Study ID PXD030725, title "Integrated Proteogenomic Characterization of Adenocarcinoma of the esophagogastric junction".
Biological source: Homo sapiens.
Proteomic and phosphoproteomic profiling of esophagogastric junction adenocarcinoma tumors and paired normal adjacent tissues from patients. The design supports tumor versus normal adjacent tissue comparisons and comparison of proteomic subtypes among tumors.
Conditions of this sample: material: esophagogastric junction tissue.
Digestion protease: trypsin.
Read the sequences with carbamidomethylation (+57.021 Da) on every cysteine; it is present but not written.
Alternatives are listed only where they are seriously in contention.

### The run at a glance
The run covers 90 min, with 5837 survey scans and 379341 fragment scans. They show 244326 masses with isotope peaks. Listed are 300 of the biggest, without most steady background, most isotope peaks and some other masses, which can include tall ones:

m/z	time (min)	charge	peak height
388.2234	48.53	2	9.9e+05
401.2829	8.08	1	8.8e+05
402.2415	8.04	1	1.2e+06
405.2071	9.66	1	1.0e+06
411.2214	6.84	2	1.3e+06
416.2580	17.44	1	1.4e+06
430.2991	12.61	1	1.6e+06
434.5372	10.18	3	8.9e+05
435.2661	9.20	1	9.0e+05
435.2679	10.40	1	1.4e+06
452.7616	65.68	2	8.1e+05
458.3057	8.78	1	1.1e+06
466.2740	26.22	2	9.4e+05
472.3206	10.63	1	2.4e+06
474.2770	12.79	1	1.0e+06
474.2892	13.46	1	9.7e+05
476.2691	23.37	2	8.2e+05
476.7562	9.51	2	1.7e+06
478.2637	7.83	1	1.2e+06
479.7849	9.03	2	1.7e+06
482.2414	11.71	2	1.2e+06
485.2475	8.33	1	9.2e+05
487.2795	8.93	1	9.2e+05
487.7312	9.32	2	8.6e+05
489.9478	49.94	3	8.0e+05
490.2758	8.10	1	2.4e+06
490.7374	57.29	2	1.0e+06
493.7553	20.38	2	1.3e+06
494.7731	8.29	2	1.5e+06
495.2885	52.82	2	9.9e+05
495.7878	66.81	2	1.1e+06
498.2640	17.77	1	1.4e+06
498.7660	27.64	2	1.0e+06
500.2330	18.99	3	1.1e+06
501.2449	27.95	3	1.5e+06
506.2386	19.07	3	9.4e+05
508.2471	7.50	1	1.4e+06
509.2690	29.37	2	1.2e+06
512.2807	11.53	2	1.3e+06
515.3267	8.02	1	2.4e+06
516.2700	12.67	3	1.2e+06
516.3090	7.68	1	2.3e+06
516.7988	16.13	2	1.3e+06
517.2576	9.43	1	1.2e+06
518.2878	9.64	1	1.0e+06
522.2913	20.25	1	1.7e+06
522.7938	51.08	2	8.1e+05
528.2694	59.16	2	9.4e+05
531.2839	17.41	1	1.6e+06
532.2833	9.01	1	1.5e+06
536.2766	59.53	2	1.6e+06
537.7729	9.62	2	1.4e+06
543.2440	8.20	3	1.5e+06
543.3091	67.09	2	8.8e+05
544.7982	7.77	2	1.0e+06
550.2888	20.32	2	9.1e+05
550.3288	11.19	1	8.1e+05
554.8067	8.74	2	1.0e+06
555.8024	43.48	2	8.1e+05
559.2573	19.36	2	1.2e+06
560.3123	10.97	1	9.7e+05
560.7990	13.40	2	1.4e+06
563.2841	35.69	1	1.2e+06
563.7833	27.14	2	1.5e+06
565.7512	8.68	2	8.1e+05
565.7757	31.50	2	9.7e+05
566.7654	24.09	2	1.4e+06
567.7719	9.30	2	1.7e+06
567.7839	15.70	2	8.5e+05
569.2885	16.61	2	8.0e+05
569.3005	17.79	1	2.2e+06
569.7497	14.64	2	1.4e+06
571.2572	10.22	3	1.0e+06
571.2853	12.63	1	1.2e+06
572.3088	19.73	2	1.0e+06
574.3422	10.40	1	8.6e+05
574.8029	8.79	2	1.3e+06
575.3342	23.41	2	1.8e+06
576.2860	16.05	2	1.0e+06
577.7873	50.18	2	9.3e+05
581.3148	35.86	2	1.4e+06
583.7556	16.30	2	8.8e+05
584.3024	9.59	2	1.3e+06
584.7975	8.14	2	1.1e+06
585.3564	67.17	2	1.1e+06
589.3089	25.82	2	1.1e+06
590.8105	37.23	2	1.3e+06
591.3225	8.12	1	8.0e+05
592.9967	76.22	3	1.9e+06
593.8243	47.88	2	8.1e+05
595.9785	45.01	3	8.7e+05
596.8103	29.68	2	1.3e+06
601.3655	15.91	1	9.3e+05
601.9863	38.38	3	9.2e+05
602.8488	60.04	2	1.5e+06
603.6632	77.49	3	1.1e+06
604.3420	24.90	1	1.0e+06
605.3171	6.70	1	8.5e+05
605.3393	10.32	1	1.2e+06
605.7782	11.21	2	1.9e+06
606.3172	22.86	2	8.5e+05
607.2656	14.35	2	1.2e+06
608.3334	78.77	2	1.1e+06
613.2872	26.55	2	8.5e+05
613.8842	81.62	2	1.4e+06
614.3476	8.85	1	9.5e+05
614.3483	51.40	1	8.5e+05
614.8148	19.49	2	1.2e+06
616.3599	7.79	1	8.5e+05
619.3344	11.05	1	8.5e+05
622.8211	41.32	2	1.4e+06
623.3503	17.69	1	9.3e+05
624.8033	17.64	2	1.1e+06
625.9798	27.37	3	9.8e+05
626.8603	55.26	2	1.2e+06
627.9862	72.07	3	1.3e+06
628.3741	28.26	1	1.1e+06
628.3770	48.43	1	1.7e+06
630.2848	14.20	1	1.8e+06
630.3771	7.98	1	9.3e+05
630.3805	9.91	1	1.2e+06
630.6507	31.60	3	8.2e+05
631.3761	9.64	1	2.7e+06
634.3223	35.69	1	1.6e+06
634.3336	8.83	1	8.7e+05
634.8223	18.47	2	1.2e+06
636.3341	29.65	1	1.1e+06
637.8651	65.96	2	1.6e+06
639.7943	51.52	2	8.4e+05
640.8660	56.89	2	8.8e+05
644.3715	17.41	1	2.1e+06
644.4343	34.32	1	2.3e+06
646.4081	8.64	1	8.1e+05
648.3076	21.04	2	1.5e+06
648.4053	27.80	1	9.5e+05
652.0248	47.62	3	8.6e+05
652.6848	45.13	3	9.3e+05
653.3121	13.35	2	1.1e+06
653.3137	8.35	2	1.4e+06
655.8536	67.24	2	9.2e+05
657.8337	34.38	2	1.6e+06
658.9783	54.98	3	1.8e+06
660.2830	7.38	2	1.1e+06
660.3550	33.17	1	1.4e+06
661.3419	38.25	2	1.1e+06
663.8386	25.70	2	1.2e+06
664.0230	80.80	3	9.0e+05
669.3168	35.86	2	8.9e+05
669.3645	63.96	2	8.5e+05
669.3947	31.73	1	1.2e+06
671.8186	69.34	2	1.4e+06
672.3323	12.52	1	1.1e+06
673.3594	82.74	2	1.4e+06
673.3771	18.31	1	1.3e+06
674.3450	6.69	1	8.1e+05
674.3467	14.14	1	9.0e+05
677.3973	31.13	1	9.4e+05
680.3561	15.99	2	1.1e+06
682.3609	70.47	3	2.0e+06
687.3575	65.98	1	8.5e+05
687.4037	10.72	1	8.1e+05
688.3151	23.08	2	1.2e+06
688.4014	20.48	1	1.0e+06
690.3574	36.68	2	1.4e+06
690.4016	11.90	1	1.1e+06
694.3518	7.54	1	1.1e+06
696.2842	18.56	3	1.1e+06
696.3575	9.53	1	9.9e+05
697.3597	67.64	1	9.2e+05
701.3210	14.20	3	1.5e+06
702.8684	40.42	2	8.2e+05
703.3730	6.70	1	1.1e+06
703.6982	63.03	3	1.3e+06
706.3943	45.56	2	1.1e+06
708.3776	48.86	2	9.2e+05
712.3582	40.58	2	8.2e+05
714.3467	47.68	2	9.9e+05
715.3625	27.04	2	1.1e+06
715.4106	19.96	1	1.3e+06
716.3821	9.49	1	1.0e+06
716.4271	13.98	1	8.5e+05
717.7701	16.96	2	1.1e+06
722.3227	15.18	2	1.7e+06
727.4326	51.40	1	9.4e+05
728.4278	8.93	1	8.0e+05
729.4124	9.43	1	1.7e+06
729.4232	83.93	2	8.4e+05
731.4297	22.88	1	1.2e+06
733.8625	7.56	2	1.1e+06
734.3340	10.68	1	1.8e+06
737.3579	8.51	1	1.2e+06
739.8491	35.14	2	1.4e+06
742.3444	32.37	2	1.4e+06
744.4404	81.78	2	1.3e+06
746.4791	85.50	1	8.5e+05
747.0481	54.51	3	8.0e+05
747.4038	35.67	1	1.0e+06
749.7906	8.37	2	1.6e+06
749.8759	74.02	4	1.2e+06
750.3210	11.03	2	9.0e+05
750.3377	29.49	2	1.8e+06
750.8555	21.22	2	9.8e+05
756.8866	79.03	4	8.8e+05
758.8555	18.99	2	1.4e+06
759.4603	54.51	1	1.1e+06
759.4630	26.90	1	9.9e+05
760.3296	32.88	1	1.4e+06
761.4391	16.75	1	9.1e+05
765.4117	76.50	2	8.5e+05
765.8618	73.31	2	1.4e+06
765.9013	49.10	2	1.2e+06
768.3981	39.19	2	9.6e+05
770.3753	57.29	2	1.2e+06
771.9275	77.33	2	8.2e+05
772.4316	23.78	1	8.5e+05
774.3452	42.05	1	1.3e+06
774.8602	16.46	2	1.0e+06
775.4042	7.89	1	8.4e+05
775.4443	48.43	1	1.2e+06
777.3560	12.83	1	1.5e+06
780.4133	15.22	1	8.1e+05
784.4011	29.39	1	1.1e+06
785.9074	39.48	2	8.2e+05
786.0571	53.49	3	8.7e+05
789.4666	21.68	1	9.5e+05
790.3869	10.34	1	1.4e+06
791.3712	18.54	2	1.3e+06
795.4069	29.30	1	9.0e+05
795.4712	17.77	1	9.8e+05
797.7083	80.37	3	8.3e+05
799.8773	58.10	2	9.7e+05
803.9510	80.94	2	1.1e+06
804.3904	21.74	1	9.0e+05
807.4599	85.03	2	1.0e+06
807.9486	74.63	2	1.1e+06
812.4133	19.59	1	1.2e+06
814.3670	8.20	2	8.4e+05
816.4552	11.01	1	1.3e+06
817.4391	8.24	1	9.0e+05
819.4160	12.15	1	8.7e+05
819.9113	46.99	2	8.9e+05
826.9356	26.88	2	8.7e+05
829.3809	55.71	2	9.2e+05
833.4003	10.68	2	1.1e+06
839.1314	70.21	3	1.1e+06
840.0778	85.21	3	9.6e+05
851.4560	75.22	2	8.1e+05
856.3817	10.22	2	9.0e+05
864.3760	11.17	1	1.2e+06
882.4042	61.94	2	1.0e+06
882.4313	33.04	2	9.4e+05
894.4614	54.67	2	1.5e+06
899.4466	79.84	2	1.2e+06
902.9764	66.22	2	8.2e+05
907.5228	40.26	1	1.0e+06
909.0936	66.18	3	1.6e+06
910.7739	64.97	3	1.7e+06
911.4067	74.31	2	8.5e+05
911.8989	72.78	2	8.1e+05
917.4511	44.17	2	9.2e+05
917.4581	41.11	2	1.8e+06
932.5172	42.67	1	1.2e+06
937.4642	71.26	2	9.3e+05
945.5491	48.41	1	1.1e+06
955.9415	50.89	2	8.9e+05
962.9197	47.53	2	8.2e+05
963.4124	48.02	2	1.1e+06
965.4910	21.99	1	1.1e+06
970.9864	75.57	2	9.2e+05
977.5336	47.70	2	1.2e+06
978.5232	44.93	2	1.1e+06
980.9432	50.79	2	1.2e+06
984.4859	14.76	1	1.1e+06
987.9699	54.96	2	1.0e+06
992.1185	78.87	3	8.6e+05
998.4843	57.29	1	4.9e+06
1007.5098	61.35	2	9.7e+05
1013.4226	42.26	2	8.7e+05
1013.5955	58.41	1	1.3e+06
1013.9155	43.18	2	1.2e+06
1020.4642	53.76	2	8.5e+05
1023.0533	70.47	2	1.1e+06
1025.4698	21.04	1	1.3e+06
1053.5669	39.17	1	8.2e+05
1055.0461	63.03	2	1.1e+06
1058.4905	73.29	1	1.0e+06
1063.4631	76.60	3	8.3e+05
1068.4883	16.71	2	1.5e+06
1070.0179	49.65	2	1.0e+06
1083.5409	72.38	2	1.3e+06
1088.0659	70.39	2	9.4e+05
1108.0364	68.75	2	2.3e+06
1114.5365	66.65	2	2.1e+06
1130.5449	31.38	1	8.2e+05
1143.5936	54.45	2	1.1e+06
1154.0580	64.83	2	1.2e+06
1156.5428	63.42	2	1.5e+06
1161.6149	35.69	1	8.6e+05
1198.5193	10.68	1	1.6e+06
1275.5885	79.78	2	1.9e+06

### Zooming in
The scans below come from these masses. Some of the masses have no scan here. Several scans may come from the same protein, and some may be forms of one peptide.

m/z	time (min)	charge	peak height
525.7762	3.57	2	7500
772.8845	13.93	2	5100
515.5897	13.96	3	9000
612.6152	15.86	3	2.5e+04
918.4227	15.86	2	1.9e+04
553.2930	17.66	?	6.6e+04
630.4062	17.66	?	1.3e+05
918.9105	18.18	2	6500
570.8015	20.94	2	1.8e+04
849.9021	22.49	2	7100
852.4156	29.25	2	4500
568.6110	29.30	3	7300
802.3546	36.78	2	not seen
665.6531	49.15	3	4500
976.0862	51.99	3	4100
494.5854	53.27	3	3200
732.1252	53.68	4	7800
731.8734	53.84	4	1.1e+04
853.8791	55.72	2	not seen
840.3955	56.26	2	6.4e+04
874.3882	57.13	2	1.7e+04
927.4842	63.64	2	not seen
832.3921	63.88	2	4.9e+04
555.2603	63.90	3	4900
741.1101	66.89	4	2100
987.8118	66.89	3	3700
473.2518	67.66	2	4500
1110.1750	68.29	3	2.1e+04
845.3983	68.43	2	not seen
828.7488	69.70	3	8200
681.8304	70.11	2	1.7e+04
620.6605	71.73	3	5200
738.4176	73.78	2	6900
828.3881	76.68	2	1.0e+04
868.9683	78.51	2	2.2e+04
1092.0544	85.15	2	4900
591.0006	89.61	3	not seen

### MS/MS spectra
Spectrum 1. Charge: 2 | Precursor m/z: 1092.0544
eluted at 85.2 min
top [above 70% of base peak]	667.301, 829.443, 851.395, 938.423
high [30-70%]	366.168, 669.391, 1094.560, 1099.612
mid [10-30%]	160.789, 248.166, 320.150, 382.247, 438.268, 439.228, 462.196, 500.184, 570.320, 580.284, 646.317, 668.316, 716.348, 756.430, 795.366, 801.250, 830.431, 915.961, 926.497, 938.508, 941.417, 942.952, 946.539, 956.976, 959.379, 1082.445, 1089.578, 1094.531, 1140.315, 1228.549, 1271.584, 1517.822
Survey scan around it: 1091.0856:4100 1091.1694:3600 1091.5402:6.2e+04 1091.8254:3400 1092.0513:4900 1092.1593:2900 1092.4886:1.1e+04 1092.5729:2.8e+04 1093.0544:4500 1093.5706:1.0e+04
Assigned peaks:
366.168	y3
667.301	y6
851.395	y8
938.423	y9
570.320	b7
669.391	b8
756.430	b9
439.228	b6-H2O
Interpretation: GGGSVVIVSSIAAFSPSPGFSPY - 0.90
Source protein: Dehydrogenase/reductase SDR family member 4 (DHRS4, Q9BTZ2) (or a close relative)

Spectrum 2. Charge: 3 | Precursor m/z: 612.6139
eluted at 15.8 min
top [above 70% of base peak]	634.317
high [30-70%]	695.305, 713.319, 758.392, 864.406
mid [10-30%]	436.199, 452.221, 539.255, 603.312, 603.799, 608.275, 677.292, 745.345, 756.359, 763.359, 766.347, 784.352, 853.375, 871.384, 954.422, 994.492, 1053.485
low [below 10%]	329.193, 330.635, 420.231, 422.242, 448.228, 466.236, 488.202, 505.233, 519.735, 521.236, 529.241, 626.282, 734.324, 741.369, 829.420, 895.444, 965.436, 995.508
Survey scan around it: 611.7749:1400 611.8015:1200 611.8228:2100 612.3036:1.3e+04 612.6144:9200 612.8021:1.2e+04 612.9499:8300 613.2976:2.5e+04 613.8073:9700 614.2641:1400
Assigned peaks:
422.242	y3
634.317	y5
763.359	y6
864.406	y7
452.221	b4
539.255	b5
626.282	b6
713.319	b7
784.352	b8
871.384	b9
436.199	b9^2+
745.345	y6-H2O
608.275	b6-H2O
695.305	b7-H2O
766.347	b8-H2O
853.375	b9-H2O
954.422	b10-H2O
756.359	a8
Interpretation: HSLNSSSASTTEPDFQK - 0.99
Source protein: Leucine-rich PPR motif-containing protein, mitochondrial (LRPPRC, P42704)

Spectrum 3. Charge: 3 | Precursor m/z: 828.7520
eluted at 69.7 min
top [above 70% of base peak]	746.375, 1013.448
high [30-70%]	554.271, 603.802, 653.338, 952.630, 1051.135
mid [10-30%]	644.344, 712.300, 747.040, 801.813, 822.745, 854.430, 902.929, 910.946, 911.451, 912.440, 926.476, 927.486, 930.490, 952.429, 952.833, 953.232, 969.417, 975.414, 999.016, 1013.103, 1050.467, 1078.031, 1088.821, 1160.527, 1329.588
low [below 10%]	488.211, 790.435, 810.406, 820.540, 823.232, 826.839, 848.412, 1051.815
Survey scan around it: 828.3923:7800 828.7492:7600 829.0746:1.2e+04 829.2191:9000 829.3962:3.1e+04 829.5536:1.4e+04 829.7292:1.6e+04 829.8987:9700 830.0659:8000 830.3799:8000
Assigned peaks:
926.476	y8
644.344	y11^2+
930.490	y16^2+
999.016	y17^2+
488.211	b4
712.300	b6
848.412	b14^2+
822.745	precursor-H2O^3+
927.486	y8 isotope
Interpretation: EVQMHSFPLQFTLHCALLANK - 0.90
Source protein: Leucine-rich PPR motif-containing protein, mitochondrial (LRPPRC, P42704)

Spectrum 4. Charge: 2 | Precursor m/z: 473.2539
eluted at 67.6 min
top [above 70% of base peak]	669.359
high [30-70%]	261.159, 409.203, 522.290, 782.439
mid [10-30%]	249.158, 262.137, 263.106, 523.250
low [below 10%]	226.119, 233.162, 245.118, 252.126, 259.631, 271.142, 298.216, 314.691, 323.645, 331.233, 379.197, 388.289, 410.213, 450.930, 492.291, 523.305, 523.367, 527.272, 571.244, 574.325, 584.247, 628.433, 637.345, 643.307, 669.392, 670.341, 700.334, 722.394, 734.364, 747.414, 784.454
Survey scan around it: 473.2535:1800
Assigned peaks:
262.137	y2
409.203	y3
522.290	y4
669.359	y5
782.439	y6
249.158	a2
233.162	internal LF-CO
261.159	internal LF
523.250	internal FLFD
Interpretation: YLFLFDK - 0.99
Source protein: Guanine nucleotide exchange factor VAV2 (VAV2, P52735)

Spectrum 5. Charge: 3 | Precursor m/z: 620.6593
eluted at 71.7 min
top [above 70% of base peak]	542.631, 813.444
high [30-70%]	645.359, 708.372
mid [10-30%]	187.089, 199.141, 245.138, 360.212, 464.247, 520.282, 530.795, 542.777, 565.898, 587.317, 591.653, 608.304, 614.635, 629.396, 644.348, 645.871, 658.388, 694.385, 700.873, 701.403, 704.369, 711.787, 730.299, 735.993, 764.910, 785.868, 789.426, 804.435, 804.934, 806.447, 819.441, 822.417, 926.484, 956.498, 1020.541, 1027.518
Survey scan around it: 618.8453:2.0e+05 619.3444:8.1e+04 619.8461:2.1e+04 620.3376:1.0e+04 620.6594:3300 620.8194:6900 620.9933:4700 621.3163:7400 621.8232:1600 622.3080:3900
Assigned peaks:
629.396	y6
789.426	y7
926.484	y8
520.282	y9^2+
644.348	y11^2+
813.444	y14^2+
542.631	y14^3+
591.653	y15^3+
764.910	b13^2+
804.435	y14-H2O^2+
804.934	y14-NH3^2+
587.317	internal PLQFT
Interpretation: SFPLQFTLHCALLANK - 0.99
Source protein: Leucine-rich PPR motif-containing protein, mitochondrial (LRPPRC, P42704)

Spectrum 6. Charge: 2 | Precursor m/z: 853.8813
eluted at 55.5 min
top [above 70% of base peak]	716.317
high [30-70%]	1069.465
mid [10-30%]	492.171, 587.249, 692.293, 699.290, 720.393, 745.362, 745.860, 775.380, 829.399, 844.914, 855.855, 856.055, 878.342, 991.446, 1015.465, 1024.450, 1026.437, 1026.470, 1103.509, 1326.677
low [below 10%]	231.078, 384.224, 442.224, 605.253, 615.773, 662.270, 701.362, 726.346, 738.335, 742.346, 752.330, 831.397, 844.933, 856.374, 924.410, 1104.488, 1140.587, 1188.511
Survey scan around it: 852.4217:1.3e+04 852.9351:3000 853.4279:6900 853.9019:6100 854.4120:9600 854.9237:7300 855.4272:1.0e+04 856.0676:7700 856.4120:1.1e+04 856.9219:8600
Assigned peaks:
716.317	y6
829.399	y7
1015.465	y9
492.171	b5
605.253	b6
692.293	b7
878.342	b9
991.446	b10
699.290	y6-NH3
587.249	b6-H2O
Interpretation: DGGFDLSDALPDNENK - 0.90
Source protein: CD99 antigen (CD99, P14209)

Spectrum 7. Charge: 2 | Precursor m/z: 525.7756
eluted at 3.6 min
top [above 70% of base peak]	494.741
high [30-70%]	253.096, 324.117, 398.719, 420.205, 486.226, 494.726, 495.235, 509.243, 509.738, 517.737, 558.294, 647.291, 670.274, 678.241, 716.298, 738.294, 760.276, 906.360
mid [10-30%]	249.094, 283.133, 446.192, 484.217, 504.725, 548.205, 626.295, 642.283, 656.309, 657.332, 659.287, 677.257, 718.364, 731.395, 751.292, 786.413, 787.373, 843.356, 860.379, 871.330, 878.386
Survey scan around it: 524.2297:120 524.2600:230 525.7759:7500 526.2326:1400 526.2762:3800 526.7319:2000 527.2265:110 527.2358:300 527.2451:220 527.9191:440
Assigned peaks: -
Interpretation: not identified

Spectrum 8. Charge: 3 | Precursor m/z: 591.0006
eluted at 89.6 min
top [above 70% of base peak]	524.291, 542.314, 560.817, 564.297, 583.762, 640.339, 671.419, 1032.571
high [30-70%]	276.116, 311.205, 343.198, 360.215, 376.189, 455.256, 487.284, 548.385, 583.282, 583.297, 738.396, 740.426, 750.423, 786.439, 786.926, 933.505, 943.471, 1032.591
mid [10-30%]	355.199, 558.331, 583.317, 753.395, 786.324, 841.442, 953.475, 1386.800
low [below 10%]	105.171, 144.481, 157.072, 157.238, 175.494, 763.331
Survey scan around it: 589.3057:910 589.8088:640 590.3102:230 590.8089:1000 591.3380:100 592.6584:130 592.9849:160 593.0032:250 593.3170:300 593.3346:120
Assigned peaks:
558.331	y5
671.419	y6
786.439	y7
933.505	y8
1032.591	y9
786.926	y14^2+
640.339	b6
Interpretation: VVWPSAVVFDLAQALR - 0.99
Source protein: Guanine nucleotide exchange factor VAV2 (VAV2, P52735)

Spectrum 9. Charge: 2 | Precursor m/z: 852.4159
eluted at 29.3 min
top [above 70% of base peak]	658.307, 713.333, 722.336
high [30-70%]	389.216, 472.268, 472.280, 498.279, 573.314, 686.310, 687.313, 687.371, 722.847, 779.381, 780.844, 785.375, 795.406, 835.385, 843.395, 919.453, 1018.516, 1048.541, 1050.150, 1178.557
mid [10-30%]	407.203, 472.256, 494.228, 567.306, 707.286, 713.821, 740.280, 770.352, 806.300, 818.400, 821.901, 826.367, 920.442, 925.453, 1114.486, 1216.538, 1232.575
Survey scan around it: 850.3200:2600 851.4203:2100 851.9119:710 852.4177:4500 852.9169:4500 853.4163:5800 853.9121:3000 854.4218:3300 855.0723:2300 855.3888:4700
Assigned peaks:
472.280	y4
573.314	y5
687.371	y6
818.400	y7
919.453	y8
1018.516	y9
1178.557	y10
658.307	y11^2+
722.336	y12^2+
389.216	b3
686.310	b5
785.375	b6
1232.575	b10
713.333	y12-H2O^2+
713.821	y12-NH3^2+
1114.486	b9-NH3
770.352	b13-H2O^2+
843.395	precursor-H2O^2+
Interpretation: FLQHCVTMNTPVEK - 0.99
Source protein: Leucine-rich PPR motif-containing protein, mitochondrial (LRPPRC, P42704)

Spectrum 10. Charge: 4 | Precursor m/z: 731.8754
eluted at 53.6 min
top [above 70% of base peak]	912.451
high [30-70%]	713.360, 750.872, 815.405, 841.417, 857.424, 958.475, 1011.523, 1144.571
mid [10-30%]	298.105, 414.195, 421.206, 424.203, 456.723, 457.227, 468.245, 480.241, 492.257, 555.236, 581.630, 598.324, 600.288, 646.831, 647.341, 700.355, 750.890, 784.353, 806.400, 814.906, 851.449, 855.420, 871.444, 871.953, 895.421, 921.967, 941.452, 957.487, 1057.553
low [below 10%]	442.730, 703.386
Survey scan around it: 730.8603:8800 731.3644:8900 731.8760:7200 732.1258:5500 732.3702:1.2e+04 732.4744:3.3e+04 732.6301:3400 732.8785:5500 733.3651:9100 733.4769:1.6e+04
Assigned peaks:
600.288	y5
857.424	y8
958.475	y9
1057.553	y10
1144.571	y11
750.872	y15^2+
814.906	y16^2+
871.444	y17^2+
921.967	y18^2+
957.487	y19^2+
598.324	b5
713.360	b6
841.417	b7
421.206	b7^2+
912.451	b8
456.723	b8^2+
1011.523	b9
941.452	y9-NH3
806.400	y16-NH3^2+
895.421	b8-NH3
414.195	internal VDQA
457.227	b8^2+ isotope
815.405	y16^2+ isotope
871.953	y17^2+ isotope
Interpretation: KQQNVDQAVATLQGEGLSVTGTVCHVGK - 0.99
Source protein: Dehydrogenase/reductase SDR family member 4 (DHRS4, Q9BTZ2) (or a close relative)

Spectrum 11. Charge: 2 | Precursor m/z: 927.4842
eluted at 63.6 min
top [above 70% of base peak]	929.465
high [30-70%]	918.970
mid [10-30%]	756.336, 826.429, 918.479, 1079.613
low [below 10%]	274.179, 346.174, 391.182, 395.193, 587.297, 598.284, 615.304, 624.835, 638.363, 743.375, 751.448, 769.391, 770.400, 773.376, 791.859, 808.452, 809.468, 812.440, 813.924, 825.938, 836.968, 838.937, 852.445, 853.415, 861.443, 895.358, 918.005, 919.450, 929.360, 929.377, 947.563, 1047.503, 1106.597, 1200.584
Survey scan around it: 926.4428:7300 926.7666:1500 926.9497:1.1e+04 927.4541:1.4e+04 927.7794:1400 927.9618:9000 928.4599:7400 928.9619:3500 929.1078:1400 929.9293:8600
Assigned peaks:
638.363	y6
751.448	y7
808.452	y8
1079.613	y11
615.304	b6
769.391	b15^2+
825.938	b16^2+
861.443	b17^2+
598.284	b6-NH3
852.445	b17-H2O^2+
918.479	precursor-H2O^2+
918.970	precursor-NH3^2+
Interpretation: QTISNACGTIGLIHAIAN - 0.90
Source protein: Ubiquitin carboxyl-terminal hydrolase isozyme L3 (UCHL3, P15374)

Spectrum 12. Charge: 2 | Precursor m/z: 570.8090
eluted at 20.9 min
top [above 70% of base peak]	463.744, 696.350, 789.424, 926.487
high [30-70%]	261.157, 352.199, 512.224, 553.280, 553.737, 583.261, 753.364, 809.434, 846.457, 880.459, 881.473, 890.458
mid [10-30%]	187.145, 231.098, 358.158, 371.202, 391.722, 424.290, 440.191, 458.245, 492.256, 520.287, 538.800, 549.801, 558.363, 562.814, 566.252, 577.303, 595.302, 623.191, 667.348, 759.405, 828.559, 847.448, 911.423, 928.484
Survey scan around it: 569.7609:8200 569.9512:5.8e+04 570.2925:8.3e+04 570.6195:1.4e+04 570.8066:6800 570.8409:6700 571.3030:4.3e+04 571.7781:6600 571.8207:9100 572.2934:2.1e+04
Compared with scan 5, this peptide measures about 719.35 Da lighter. The peaks in common include that scan's y7, y8 and y9^2+.
Assigned peaks:
261.157	y2
558.363	y5
789.424	y7
926.487	y8
463.744	y8^2+
520.287	y9^2+
352.199	b3
512.224	b4
583.261	b5
696.350	b6
809.434	b7
880.459	b8
187.145	a2
458.245	internal CALL
Interpretation: TLHCALLANK - 0.99
Source protein: Leucine-rich PPR motif-containing protein, mitochondrial (LRPPRC, P42704)

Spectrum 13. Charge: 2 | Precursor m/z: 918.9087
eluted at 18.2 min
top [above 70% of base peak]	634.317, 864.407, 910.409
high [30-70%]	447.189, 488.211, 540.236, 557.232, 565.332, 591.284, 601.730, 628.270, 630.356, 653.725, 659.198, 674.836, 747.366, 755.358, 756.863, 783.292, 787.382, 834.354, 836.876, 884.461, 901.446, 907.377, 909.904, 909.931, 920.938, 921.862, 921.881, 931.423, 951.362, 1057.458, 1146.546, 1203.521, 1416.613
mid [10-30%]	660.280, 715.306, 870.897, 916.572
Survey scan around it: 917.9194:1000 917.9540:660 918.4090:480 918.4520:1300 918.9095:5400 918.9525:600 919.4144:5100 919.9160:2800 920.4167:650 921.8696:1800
Assigned peaks: -
Interpretation: no confident match

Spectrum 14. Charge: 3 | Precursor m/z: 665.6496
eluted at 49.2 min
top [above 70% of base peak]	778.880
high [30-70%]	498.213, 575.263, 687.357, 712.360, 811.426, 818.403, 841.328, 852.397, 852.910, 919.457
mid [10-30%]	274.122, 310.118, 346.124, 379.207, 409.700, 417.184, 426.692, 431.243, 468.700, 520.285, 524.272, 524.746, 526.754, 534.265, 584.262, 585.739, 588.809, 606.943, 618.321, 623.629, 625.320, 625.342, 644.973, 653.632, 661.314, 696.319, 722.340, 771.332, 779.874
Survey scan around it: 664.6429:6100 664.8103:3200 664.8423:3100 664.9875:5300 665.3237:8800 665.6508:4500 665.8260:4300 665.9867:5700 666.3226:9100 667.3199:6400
Compared with scan 9, the neutral mass is about 291.11 Da heavier. The peaks in common include scan 9's y6, y7, y8 and y12^2+.
Assigned peaks:
687.357	y6
818.403	y7
409.700	y7^2+
919.457	y8
722.340	y12^2+
778.880	y13^2+
274.122	b3-H2O
534.265	b5-H2O
379.207	internal LQH
498.213	internal HCVT
Interpretation: GSFFLQHCVTMNTPVEK - 0.90
Source protein: Leucine-rich PPR motif-containing protein, mitochondrial (LRPPRC, P42704)

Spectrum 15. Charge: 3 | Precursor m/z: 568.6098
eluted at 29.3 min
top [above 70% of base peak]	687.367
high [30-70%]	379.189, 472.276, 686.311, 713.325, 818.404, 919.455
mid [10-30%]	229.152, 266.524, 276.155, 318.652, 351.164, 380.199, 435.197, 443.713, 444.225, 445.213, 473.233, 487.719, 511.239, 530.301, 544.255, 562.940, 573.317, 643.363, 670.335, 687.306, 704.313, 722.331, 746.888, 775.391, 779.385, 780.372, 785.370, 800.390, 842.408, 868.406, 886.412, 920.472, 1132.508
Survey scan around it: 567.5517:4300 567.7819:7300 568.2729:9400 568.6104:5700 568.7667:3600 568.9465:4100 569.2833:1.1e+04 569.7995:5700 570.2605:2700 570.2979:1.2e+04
The same neutral mass as scan 9, in a different charge state and at about the same time. The peaks in common include that scan's b5, b6, y4, y5, y6, y7, y8 and y12^2+.
Assigned peaks:
276.155	y2
472.276	y4
573.317	y5
687.367	y6
818.404	y7
919.455	y8
722.331	y12^2+
686.311	b5
785.370	b6
886.412	b7
443.713	b7^2+
670.335	y6-NH3
800.390	y7-H2O
713.325	y12-H2O^2+
868.406	b7-H2O
435.197	b7-NH3^2+
562.940	precursor-NH3^3+
Interpretation: FLQHCVTMNTPVEK - 0.99
Source protein: Leucine-rich PPR motif-containing protein, mitochondrial (LRPPRC, P42704)

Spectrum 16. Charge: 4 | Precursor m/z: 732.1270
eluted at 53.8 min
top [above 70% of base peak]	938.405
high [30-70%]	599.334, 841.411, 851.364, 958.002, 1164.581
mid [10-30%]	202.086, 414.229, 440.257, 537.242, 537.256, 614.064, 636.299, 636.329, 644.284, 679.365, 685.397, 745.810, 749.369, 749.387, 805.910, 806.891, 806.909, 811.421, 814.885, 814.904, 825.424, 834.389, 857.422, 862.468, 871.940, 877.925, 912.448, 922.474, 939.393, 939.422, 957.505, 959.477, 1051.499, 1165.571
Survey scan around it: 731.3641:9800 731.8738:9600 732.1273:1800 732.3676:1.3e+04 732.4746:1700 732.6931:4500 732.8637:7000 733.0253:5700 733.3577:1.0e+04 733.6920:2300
Assigned peaks:
440.257	y4
857.422	y8
814.904	y16^2+
957.505	y19^2+
841.411	b7
912.448	b8
805.910	b15^2+
1165.571	b11-H2O
825.424	b16-H2O^2+
958.002	y19^2+ isotope
Interpretation: KQQNVDQAVATLQGEGLSVTGTVCHVGK picked at isotope +1 - 0.75
Source protein: Dehydrogenase/reductase SDR family member 4 (DHRS4, Q9BTZ2) (or a close relative), if the peptide is right

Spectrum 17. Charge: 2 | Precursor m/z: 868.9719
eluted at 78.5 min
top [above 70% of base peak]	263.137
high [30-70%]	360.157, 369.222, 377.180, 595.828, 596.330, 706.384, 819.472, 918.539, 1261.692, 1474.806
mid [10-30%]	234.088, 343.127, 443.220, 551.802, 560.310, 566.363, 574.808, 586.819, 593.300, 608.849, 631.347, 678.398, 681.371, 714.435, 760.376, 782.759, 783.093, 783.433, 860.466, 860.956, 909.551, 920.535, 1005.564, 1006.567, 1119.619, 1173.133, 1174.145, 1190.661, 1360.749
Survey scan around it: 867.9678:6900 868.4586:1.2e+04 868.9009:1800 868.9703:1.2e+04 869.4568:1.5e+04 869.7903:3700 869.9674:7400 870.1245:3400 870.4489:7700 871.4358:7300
Assigned peaks:
263.137	y2
377.180	y3
593.300	b6
706.384	b7
819.472	b8
918.539	b9
1005.564	b10
1119.619	b11
560.310	b11^2+
1190.661	b12
595.828	b12^2+
1261.692	b13
631.347	b13^2+
1360.749	b14
1474.806	b15
360.157	y3-NH3
551.802	b11-NH3^2+
586.819	b12-H2O^2+
860.466	precursor-NH3^2+
596.330	b12^2+ isotope
Interpretation: LHGGIDILVSNAAVNPF - 0.99
Source protein: Dehydrogenase/reductase SDR family member 4 (DHRS4, Q9BTZ2) (or a close relative)

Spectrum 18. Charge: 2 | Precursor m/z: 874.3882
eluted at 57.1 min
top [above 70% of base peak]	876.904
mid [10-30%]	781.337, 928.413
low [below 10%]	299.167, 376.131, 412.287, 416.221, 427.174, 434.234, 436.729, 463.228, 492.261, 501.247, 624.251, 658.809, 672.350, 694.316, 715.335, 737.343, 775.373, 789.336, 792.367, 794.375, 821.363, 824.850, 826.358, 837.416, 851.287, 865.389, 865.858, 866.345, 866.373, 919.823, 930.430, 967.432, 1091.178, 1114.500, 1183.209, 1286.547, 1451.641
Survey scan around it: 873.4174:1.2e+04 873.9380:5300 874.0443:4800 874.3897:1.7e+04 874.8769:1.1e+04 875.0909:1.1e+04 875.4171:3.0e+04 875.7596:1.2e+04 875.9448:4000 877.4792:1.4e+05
Assigned peaks:
416.221	y4
694.316	y6
781.337	y7
928.413	y8
1114.500	y9
1286.547	y11
789.336	y13^2+
824.850	y14^2+
299.167	b3
967.432	b8
501.247	b5-H2O
865.389	precursor-H2O^2+
Interpretation: VAQYGDWFSYDGSPR - 0.99
Source protein: Putative phospholipase B-like 2 (PLBD2, Q8NHP8)

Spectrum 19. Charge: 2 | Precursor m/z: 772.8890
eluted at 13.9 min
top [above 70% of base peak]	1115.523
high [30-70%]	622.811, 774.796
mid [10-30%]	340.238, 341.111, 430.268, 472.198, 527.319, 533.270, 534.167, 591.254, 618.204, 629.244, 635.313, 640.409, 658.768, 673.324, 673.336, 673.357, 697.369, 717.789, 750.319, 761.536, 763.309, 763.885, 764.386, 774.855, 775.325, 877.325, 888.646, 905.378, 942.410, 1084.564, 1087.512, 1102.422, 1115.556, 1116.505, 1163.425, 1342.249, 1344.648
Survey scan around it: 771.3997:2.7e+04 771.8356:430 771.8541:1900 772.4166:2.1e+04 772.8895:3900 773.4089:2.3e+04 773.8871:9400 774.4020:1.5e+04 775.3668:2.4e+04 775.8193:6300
Assigned peaks:
591.254	y5
905.378	y8
1115.523	y10
1344.648	y12
430.268	b4
527.319	b5
640.409	b6
635.313	b12^2+
763.885	precursor-H2O^2+
764.386	precursor-NH3^2+
Interpretation: SLTKPLAENEEGEK - 0.90
Source protein: Protein FAM114A2 (FAM114A2, Q9NRY5)

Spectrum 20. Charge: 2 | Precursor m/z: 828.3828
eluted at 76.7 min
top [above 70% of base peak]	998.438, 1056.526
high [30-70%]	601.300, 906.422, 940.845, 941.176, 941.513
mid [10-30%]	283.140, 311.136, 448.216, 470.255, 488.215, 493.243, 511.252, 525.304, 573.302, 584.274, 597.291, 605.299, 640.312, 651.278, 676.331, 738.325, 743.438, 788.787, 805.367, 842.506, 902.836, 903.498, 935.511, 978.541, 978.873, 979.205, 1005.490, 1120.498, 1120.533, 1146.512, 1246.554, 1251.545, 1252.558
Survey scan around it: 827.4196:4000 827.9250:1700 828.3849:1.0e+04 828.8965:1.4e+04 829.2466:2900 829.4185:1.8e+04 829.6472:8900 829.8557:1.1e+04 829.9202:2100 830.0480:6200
Assigned peaks:
448.216	y3
676.331	y5
805.367	y6
906.422	y7
1005.490	y8
1120.533	y9
1251.545	y10
651.278	b6
1252.558	y10 isotope
Interpretation: FGSLMDVTEEVWDK - 0.45; FGSIMDVTEEVWDK - 0.45
The I/L forms fit the peaks equally well.
Source protein: Dehydrogenase/reductase SDR family member 4 (DHRS4, Q9BTZ2) (or a close relative)

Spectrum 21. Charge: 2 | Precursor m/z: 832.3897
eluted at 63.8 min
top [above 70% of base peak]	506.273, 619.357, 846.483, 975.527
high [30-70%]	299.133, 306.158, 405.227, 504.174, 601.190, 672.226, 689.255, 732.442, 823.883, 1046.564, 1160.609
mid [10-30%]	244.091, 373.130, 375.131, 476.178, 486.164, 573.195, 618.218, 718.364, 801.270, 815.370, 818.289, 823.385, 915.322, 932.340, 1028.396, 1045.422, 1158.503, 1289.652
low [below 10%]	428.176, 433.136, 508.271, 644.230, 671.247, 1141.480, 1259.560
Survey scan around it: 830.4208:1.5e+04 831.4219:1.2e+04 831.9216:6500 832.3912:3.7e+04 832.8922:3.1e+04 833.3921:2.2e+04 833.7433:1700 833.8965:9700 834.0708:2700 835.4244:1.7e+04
Assigned peaks:
306.158	y2
405.227	y3
506.273	y4
619.357	y5
732.442	y6
846.483	y7
975.527	y8
1046.564	y9
1160.609	y10
1289.652	y11
244.091	b3
375.131	b4
504.174	b5
618.218	b6
689.255	b7
818.289	b8
932.340	b9
1045.422	b10
1158.503	b11
1259.560	b12
486.164	b5-H2O
601.190	b6-NH3
671.247	b7-H2O
672.226	b7-NH3
801.270	b8-NH3
1028.396	b10-NH3
1141.480	b11-NH3
476.178	a5
823.385	precursor-H2O^2+
823.883	precursor-NH3^2+
433.136	internal GDME
Interpretation: AGDMENAENILTVMR - 0.99
Source protein: Leucine-rich PPR motif-containing protein, mitochondrial (LRPPRC, P42704)

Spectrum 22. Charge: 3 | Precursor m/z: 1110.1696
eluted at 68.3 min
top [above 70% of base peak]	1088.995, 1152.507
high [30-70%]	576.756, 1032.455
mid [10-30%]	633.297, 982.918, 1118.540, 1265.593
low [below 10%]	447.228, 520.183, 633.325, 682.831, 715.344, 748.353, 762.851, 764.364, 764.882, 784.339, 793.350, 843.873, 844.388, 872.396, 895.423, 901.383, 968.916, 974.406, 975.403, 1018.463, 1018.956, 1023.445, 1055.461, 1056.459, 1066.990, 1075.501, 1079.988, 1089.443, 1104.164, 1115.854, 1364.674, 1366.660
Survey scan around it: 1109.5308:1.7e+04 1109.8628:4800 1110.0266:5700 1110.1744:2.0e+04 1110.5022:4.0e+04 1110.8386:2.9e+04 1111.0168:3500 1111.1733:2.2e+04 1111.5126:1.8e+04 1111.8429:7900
Assigned peaks:
447.228	y4
633.325	y6
748.353	y7
895.423	y8
1055.461	y9
1152.507	y10
576.756	y10^2+
1265.593	y11
633.297	y11^2+
1364.674	y12
682.831	y12^2+
764.364	y13^2+
872.396	y15^2+
715.344	b7
793.350	b14^2+
843.873	b15^2+
901.383	b16^2+
982.918	b17^2+
1032.455	b18^2+
1088.995	b19^2+
784.339	b14-H2O^2+
974.406	b17-NH3^2+
1023.445	b18-H2O^2+
1079.988	b19-H2O^2+
1104.164	precursor-H2O^3+
520.183	internal PCFD
1056.459	y9 isotope
Interpretation: GMQELGVHPDQETYTDYVIPCFDSVNSAR - 0.90
Source protein: Leucine-rich PPR motif-containing protein, mitochondrial (LRPPRC, P42704)

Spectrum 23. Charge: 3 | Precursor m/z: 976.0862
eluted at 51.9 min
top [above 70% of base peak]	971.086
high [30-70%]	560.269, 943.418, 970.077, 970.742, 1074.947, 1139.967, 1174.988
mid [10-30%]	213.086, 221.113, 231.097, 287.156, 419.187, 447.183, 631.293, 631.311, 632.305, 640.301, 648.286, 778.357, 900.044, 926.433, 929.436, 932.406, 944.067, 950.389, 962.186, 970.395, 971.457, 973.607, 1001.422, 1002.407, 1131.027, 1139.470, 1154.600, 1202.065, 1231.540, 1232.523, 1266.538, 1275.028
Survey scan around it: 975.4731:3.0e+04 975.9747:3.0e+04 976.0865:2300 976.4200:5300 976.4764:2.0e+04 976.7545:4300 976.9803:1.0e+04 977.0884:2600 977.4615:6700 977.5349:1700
Assigned peaks:
1001.422	y16^2+
1074.947	y17^2+
1139.470	y18^2+
1174.988	y19^2+
1231.540	y20^2+
1275.028	y21^2+
231.097	b2
778.357	b7
1266.538	b21^2+
213.086	b2-H2O
447.183	b4-H2O
560.269	b5-H2O
631.311	b6-H2O
970.077	precursor-H2O^3+
970.395	precursor-NH3^3+
1139.967	y18^2+ isotope
Interpretation: ETFSLAEFCEEEEEEKKGDEDFTK - 0.90
Source protein: Protein FAM114A2 (FAM114A2, Q9NRY5)

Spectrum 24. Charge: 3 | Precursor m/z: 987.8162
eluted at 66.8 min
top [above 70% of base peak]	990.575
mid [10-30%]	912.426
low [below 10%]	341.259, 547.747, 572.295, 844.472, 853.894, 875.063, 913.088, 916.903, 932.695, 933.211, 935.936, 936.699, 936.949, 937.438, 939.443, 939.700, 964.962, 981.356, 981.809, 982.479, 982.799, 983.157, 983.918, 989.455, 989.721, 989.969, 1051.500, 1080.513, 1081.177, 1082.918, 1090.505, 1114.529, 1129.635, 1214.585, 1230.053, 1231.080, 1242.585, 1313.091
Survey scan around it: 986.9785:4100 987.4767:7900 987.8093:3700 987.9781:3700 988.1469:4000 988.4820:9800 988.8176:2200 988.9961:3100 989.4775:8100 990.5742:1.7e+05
Assigned peaks:
1129.635	y10
1230.053	y21^2+
912.426	y23^3+
916.903	b15^2+
981.809	precursor-H2O^3+
Interpretation: LLIYGEYCSHMEHAQNTLNQLLASR - 0.60
Source protein: Guanine nucleotide exchange factor VAV2 (VAV2, P52735), if the peptide is right

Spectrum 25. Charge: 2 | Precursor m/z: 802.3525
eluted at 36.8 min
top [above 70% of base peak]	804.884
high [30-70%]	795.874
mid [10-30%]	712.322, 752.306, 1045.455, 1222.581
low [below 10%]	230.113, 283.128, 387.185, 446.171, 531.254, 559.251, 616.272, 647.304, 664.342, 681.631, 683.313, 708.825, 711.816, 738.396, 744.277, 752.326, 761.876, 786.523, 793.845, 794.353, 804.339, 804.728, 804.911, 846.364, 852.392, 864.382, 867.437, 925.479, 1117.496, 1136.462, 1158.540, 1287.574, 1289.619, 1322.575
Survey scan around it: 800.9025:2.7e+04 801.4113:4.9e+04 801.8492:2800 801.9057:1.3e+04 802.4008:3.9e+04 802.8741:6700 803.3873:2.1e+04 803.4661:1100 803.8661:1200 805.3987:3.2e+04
Assigned peaks:
283.128	y2
752.306	y6
1045.455	y9
1158.540	y10
1287.574	y11
446.171	b4
559.251	b5
616.272	b6
852.392	b8
711.816	b13^2+
531.254	a5
793.845	precursor-NH3^2+
794.353	precursor-NH3^2+ isotope
Interpretation: GMQELGVHPDQETY - 0.99
Source protein: Leucine-rich PPR motif-containing protein, mitochondrial (LRPPRC, P42704)

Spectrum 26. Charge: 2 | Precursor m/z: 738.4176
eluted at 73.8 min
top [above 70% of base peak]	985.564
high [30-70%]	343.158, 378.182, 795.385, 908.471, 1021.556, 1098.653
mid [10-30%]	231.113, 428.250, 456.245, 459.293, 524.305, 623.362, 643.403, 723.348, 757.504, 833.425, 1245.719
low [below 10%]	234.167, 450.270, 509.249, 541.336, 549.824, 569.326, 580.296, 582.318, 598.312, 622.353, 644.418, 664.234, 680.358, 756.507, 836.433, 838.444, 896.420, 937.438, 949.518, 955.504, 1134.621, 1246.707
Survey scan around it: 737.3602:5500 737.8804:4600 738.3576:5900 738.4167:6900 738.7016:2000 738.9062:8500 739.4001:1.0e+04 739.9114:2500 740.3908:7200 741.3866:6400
Assigned peaks:
459.293	y4
643.403	y6
756.507	y7
985.564	y9
1098.653	y10
549.824	y10^2+
1245.719	y11
623.362	y11^2+
231.113	b2
378.182	b3
833.425	b7
343.158	internal IN[Deamidated]N
456.245	internal IN[Deamidated]NI
Interpretation: MVFIN[Deamidated]NIALAQIK - 0.50; MVFINN[Deamidated]IALAQIK - 0.45
Localization is not certain.
Source protein: Leucine-rich PPR motif-containing protein, mitochondrial (LRPPRC, P42704)

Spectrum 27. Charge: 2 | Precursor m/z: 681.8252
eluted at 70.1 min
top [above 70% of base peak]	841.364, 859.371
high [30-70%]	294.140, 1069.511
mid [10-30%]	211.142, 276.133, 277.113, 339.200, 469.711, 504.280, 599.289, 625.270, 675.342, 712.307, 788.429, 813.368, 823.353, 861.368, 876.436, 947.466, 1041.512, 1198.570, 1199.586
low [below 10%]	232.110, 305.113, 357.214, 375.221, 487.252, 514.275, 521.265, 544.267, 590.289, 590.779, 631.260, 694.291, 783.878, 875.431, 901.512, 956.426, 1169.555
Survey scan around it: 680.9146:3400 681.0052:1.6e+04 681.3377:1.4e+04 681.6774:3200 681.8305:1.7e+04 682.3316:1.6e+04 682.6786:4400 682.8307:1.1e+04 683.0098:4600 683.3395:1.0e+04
Assigned peaks:
294.140	y2
504.280	y4
875.431	y7
625.270	b5
712.307	b6
859.371	b7
956.426	b8
1069.511	b9
599.289	b10^2+
276.133	y2-H2O
277.113	y2-NH3
487.252	y4-NH3
694.291	b6-H2O
841.364	b7-H2O
469.711	b8-H2O^2+
590.289	b10-H2O^2+
590.779	b10-NH3^2+
1041.512	a9
211.142	internal PL
339.200	internal PLQ
Interpretation: EVQMHSFPLQF - 0.99
Source protein: Leucine-rich PPR motif-containing protein, mitochondrial (LRPPRC, P42704)

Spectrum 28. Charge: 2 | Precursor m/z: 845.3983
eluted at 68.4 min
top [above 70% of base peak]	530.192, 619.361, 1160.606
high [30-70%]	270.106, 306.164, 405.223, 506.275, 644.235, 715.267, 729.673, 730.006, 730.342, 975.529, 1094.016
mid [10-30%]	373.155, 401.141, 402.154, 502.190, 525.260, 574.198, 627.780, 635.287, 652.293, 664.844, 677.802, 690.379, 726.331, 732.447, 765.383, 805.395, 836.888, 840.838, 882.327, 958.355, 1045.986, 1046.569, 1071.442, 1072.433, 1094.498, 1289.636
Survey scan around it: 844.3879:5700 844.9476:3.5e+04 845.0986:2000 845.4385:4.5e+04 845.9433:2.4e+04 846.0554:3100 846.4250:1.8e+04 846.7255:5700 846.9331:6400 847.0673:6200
Relative to scan 21, this peptide measures about 26.02 Da heavier. The peaks in common include that scan's y3, y4, y5, y6, y8, y9, y10 and y11. Moved by the same mass: scan 21's b3 to 270.106, b4 to 401.141, b5 to 530.192, b6 to 644.235, b7 to 715.267.
Assigned peaks:
306.164	y2
405.223	y3
506.275	y4
619.361	y5
732.447	y6
975.529	y8
1046.569	y9
1160.606	y10
1289.636	y11
270.106	b3
401.141	b4
530.192	b5
644.235	b6
715.267	b7
958.355	b9
1071.442	b10
373.155	a4
836.888	precursor-NH3^2+
Interpretation: [Delta:H(2)C(2)]-AGDMENAENILTVMR - 0.90
Source protein: Leucine-rich PPR motif-containing protein, mitochondrial (LRPPRC, P42704)

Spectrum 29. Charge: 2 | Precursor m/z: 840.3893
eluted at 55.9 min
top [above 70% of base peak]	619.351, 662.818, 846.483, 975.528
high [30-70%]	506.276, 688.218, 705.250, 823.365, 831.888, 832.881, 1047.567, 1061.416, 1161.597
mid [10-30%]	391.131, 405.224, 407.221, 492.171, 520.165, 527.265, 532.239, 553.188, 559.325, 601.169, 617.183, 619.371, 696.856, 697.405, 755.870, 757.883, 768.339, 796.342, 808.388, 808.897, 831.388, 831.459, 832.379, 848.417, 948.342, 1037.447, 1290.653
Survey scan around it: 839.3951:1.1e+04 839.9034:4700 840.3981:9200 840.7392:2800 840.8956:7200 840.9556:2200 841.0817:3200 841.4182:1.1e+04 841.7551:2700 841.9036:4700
Compared with scan 21, this peptide measures about 16.00 Da heavier. Shared peaks include that scan's y3, y4, y5, y7 and y8. Shifted by that mass: scan 21's b4 to 391.131, b5 to 520.165, b7 to 705.250, b9 to 948.342, b10 to 1061.416.
Assigned peaks:
405.224	y3
506.276	y4
619.351	y5
846.483	y7
975.528	y8
391.131	b4
520.165	b5
705.250	b7
948.342	b9
1061.416	b10
617.183	b6-NH3
688.218	b7-NH3
492.171	a5
808.388	precursor-CH4SO^2+
831.388	precursor-H2O^2+
831.888	precursor-NH3^2+
808.897	precursor-CH4SO^2+ isotope
Interpretation: AGDM[Oxidation]ENAENILTVMR - 0.99
Source protein: Leucine-rich PPR motif-containing protein, mitochondrial (LRPPRC, P42704)

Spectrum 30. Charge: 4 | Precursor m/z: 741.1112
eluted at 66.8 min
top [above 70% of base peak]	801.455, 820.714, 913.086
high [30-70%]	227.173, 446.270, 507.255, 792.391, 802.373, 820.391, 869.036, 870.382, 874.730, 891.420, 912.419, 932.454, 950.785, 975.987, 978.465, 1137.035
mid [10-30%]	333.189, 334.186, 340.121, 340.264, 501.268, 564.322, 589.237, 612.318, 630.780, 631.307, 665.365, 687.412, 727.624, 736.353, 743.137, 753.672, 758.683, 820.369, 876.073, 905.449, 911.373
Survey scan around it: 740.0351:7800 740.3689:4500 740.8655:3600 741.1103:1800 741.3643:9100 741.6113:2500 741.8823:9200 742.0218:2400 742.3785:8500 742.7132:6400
Assigned peaks:
333.189	y3
446.270	y4
687.412	y6
801.455	y7
1137.035	y19^2+
820.369	y21^3+
874.730	y22^3+
912.419	y23^3+
227.173	b2
340.264	b3
Interpretation: LLIYGEYCSHMEHAQNTLNQLLASR - 0.90
Source protein: Guanine nucleotide exchange factor VAV2 (VAV2, P52735)

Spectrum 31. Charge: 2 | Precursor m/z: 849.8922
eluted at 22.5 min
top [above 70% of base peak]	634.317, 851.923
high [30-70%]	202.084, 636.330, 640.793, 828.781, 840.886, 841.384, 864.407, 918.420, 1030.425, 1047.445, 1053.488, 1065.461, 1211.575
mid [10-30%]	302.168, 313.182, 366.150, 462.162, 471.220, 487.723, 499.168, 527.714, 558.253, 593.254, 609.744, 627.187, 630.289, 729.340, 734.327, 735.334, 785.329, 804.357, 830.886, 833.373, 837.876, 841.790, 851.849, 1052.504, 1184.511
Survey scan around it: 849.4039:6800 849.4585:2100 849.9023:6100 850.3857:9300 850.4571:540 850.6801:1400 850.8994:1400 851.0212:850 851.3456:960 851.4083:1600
Against scan 2, this peptide measures about 137.05 Da lighter. Recurring here: scan 2's y5 and y7. Shifted by that mass: scan 2's b9 to 734.327 (b8 here).
Assigned peaks:
634.317	y5
864.407	y7
734.327	b8
1065.461	b11
640.793	y12-NH3^2+
471.220	b5-H2O
558.253	b6-H2O
918.420	b10-H2O
1047.445	b11-H2O
840.886	precursor-H2O^2+
841.384	precursor-NH3^2+
Interpretation: SLNSSSASTTEPDFQK - 0.55
Source protein: Leucine-rich PPR motif-containing protein, mitochondrial (LRPPRC, P42704), if the peptide is right

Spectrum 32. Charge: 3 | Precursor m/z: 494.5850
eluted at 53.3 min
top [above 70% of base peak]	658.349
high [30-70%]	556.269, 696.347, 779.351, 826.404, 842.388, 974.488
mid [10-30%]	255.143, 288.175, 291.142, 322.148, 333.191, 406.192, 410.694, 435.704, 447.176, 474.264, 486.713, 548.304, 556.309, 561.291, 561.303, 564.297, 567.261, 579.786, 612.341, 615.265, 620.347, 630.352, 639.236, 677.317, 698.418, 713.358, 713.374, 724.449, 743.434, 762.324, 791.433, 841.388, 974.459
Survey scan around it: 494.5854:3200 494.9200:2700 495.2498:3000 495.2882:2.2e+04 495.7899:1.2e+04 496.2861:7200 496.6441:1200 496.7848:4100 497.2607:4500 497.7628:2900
Assigned peaks:
333.191	y2
561.303	y4
658.349	y5
556.269	y9^2+
696.347	b7
826.404	y7-NH3
Interpretation: SGLLHMGQPDLWK - 0.99
Source protein: Putative phospholipase B-like 2 (PLBD2, Q8NHP8)

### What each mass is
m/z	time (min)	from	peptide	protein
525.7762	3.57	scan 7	unassigned	-
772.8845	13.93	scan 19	SLTKPLAENEEGEK	FAM114A2
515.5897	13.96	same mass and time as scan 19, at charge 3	SLTKPLAENEEGEK	FAM114A2
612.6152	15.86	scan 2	HSLNSSSASTTEPDFQK	LRPPRC
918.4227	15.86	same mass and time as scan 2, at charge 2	HSLNSSSASTTEPDFQK	LRPPRC
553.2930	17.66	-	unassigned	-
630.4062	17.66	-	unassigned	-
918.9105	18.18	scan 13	unassigned	-
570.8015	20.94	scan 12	TLHCALLANK	LRPPRC
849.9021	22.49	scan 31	SLNSSSASTTEPDFQK (uncertain)	LRPPRC, if the peptide is right
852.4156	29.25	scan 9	FLQHCVTMNTPVEK	LRPPRC
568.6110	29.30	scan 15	FLQHCVTMNTPVEK	LRPPRC
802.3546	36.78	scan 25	GMQELGVHPDQETY	LRPPRC
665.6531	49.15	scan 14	GSFFLQHCVTMNTPVEK	LRPPRC
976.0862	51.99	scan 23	ETFSLAEFCEEEEEEKKGDEDFTK	FAM114A2
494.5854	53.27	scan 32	SGLLHMGQPDLWK	PLBD2
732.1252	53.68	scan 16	KQQNVDQAVATLQGEGLSVTGTVCHVGK picked at isotope +1 (uncertain)	DHRS4 (or a close relative), if the peptide is right
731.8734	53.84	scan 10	KQQNVDQAVATLQGEGLSVTGTVCHVGK	DHRS4 (or a close relative)
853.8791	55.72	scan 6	DGGFDLSDALPDNENK	CD99
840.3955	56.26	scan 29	AGDM[Oxidation]ENAENILTVMR	LRPPRC
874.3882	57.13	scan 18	VAQYGDWFSYDGSPR	PLBD2
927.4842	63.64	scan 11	QTISNACGTIGLIHAIAN	UCHL3
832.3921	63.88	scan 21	AGDMENAENILTVMR	LRPPRC
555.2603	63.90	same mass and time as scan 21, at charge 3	AGDMENAENILTVMR	LRPPRC
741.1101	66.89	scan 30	LLIYGEYCSHMEHAQNTLNQLLASR	VAV2
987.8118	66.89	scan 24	LLIYGEYCSHMEHAQNTLNQLLASR (uncertain)	VAV2, if the peptide is right
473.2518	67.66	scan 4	YLFLFDK	VAV2
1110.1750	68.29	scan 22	GMQELGVHPDQETYTDYVIPCFDSVNSAR	LRPPRC
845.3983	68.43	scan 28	[Delta:H(2)C(2)]-AGDMENAENILTVMR	LRPPRC
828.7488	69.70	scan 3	EVQMHSFPLQFTLHCALLANK	LRPPRC
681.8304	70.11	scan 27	EVQMHSFPLQF	LRPPRC
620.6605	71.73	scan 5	SFPLQFTLHCALLANK	LRPPRC
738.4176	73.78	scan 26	MVFIN[Deamidated]NIALAQIK (site uncertain)	LRPPRC
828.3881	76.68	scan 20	FGSLMDVTEEVWDK (I or L uncertain)	DHRS4 (or a close relative)
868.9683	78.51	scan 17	LHGGIDILVSNAAVNPF	DHRS4 (or a close relative)
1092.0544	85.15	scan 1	GGGSVVIVSSIAAFSPSPGFSPY	DHRS4 (or a close relative)
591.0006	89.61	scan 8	VVWPSAVVFDLAQALR	VAV2

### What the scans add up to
- Scans 1, 10, 17 and 20: 4 peptides of Dehydrogenase/reductase SDR family member 4 (DHRS4, Q9BTZ2). These scans cover residues 65-92, 106-136 and 160-182 of its 278 residues. Each could also come from a close relative. Scan 16 may belong here too.
- Scans 2, 3, 5, 9, 12, 14, 15, 21, 22, 25, 26, 27, 28 and 29: 11 peptides of Leucine-rich PPR motif-containing protein, mitochondrial (LRPPRC, P42704). These scans cover residues 245-259, 373-389, 399-419, 464-492, 1021-1037 and 1177-1189 of its 1394 residues. Scan 31 may belong here too.
- Scans 4, 8 and 30: 3 peptides of Guanine nucleotide exchange factor VAV2 (VAV2, P52735). These scans cover residues 23-38, 280-304 and 426-432 of its 878 residues. Scan 24 may belong here too.
- Scans 18 and 32: 2 peptides of Putative phospholipase B-like 2 (PLBD2, Q8NHP8). These scans cover residues 444-458 and 568-580 of its 589 residues.
- Scans 19 and 23: 2 peptides of Protein FAM114A2 (FAM114A2, Q9NRY5). These scans cover residues 288-311 and 343-356 of its 505 residues.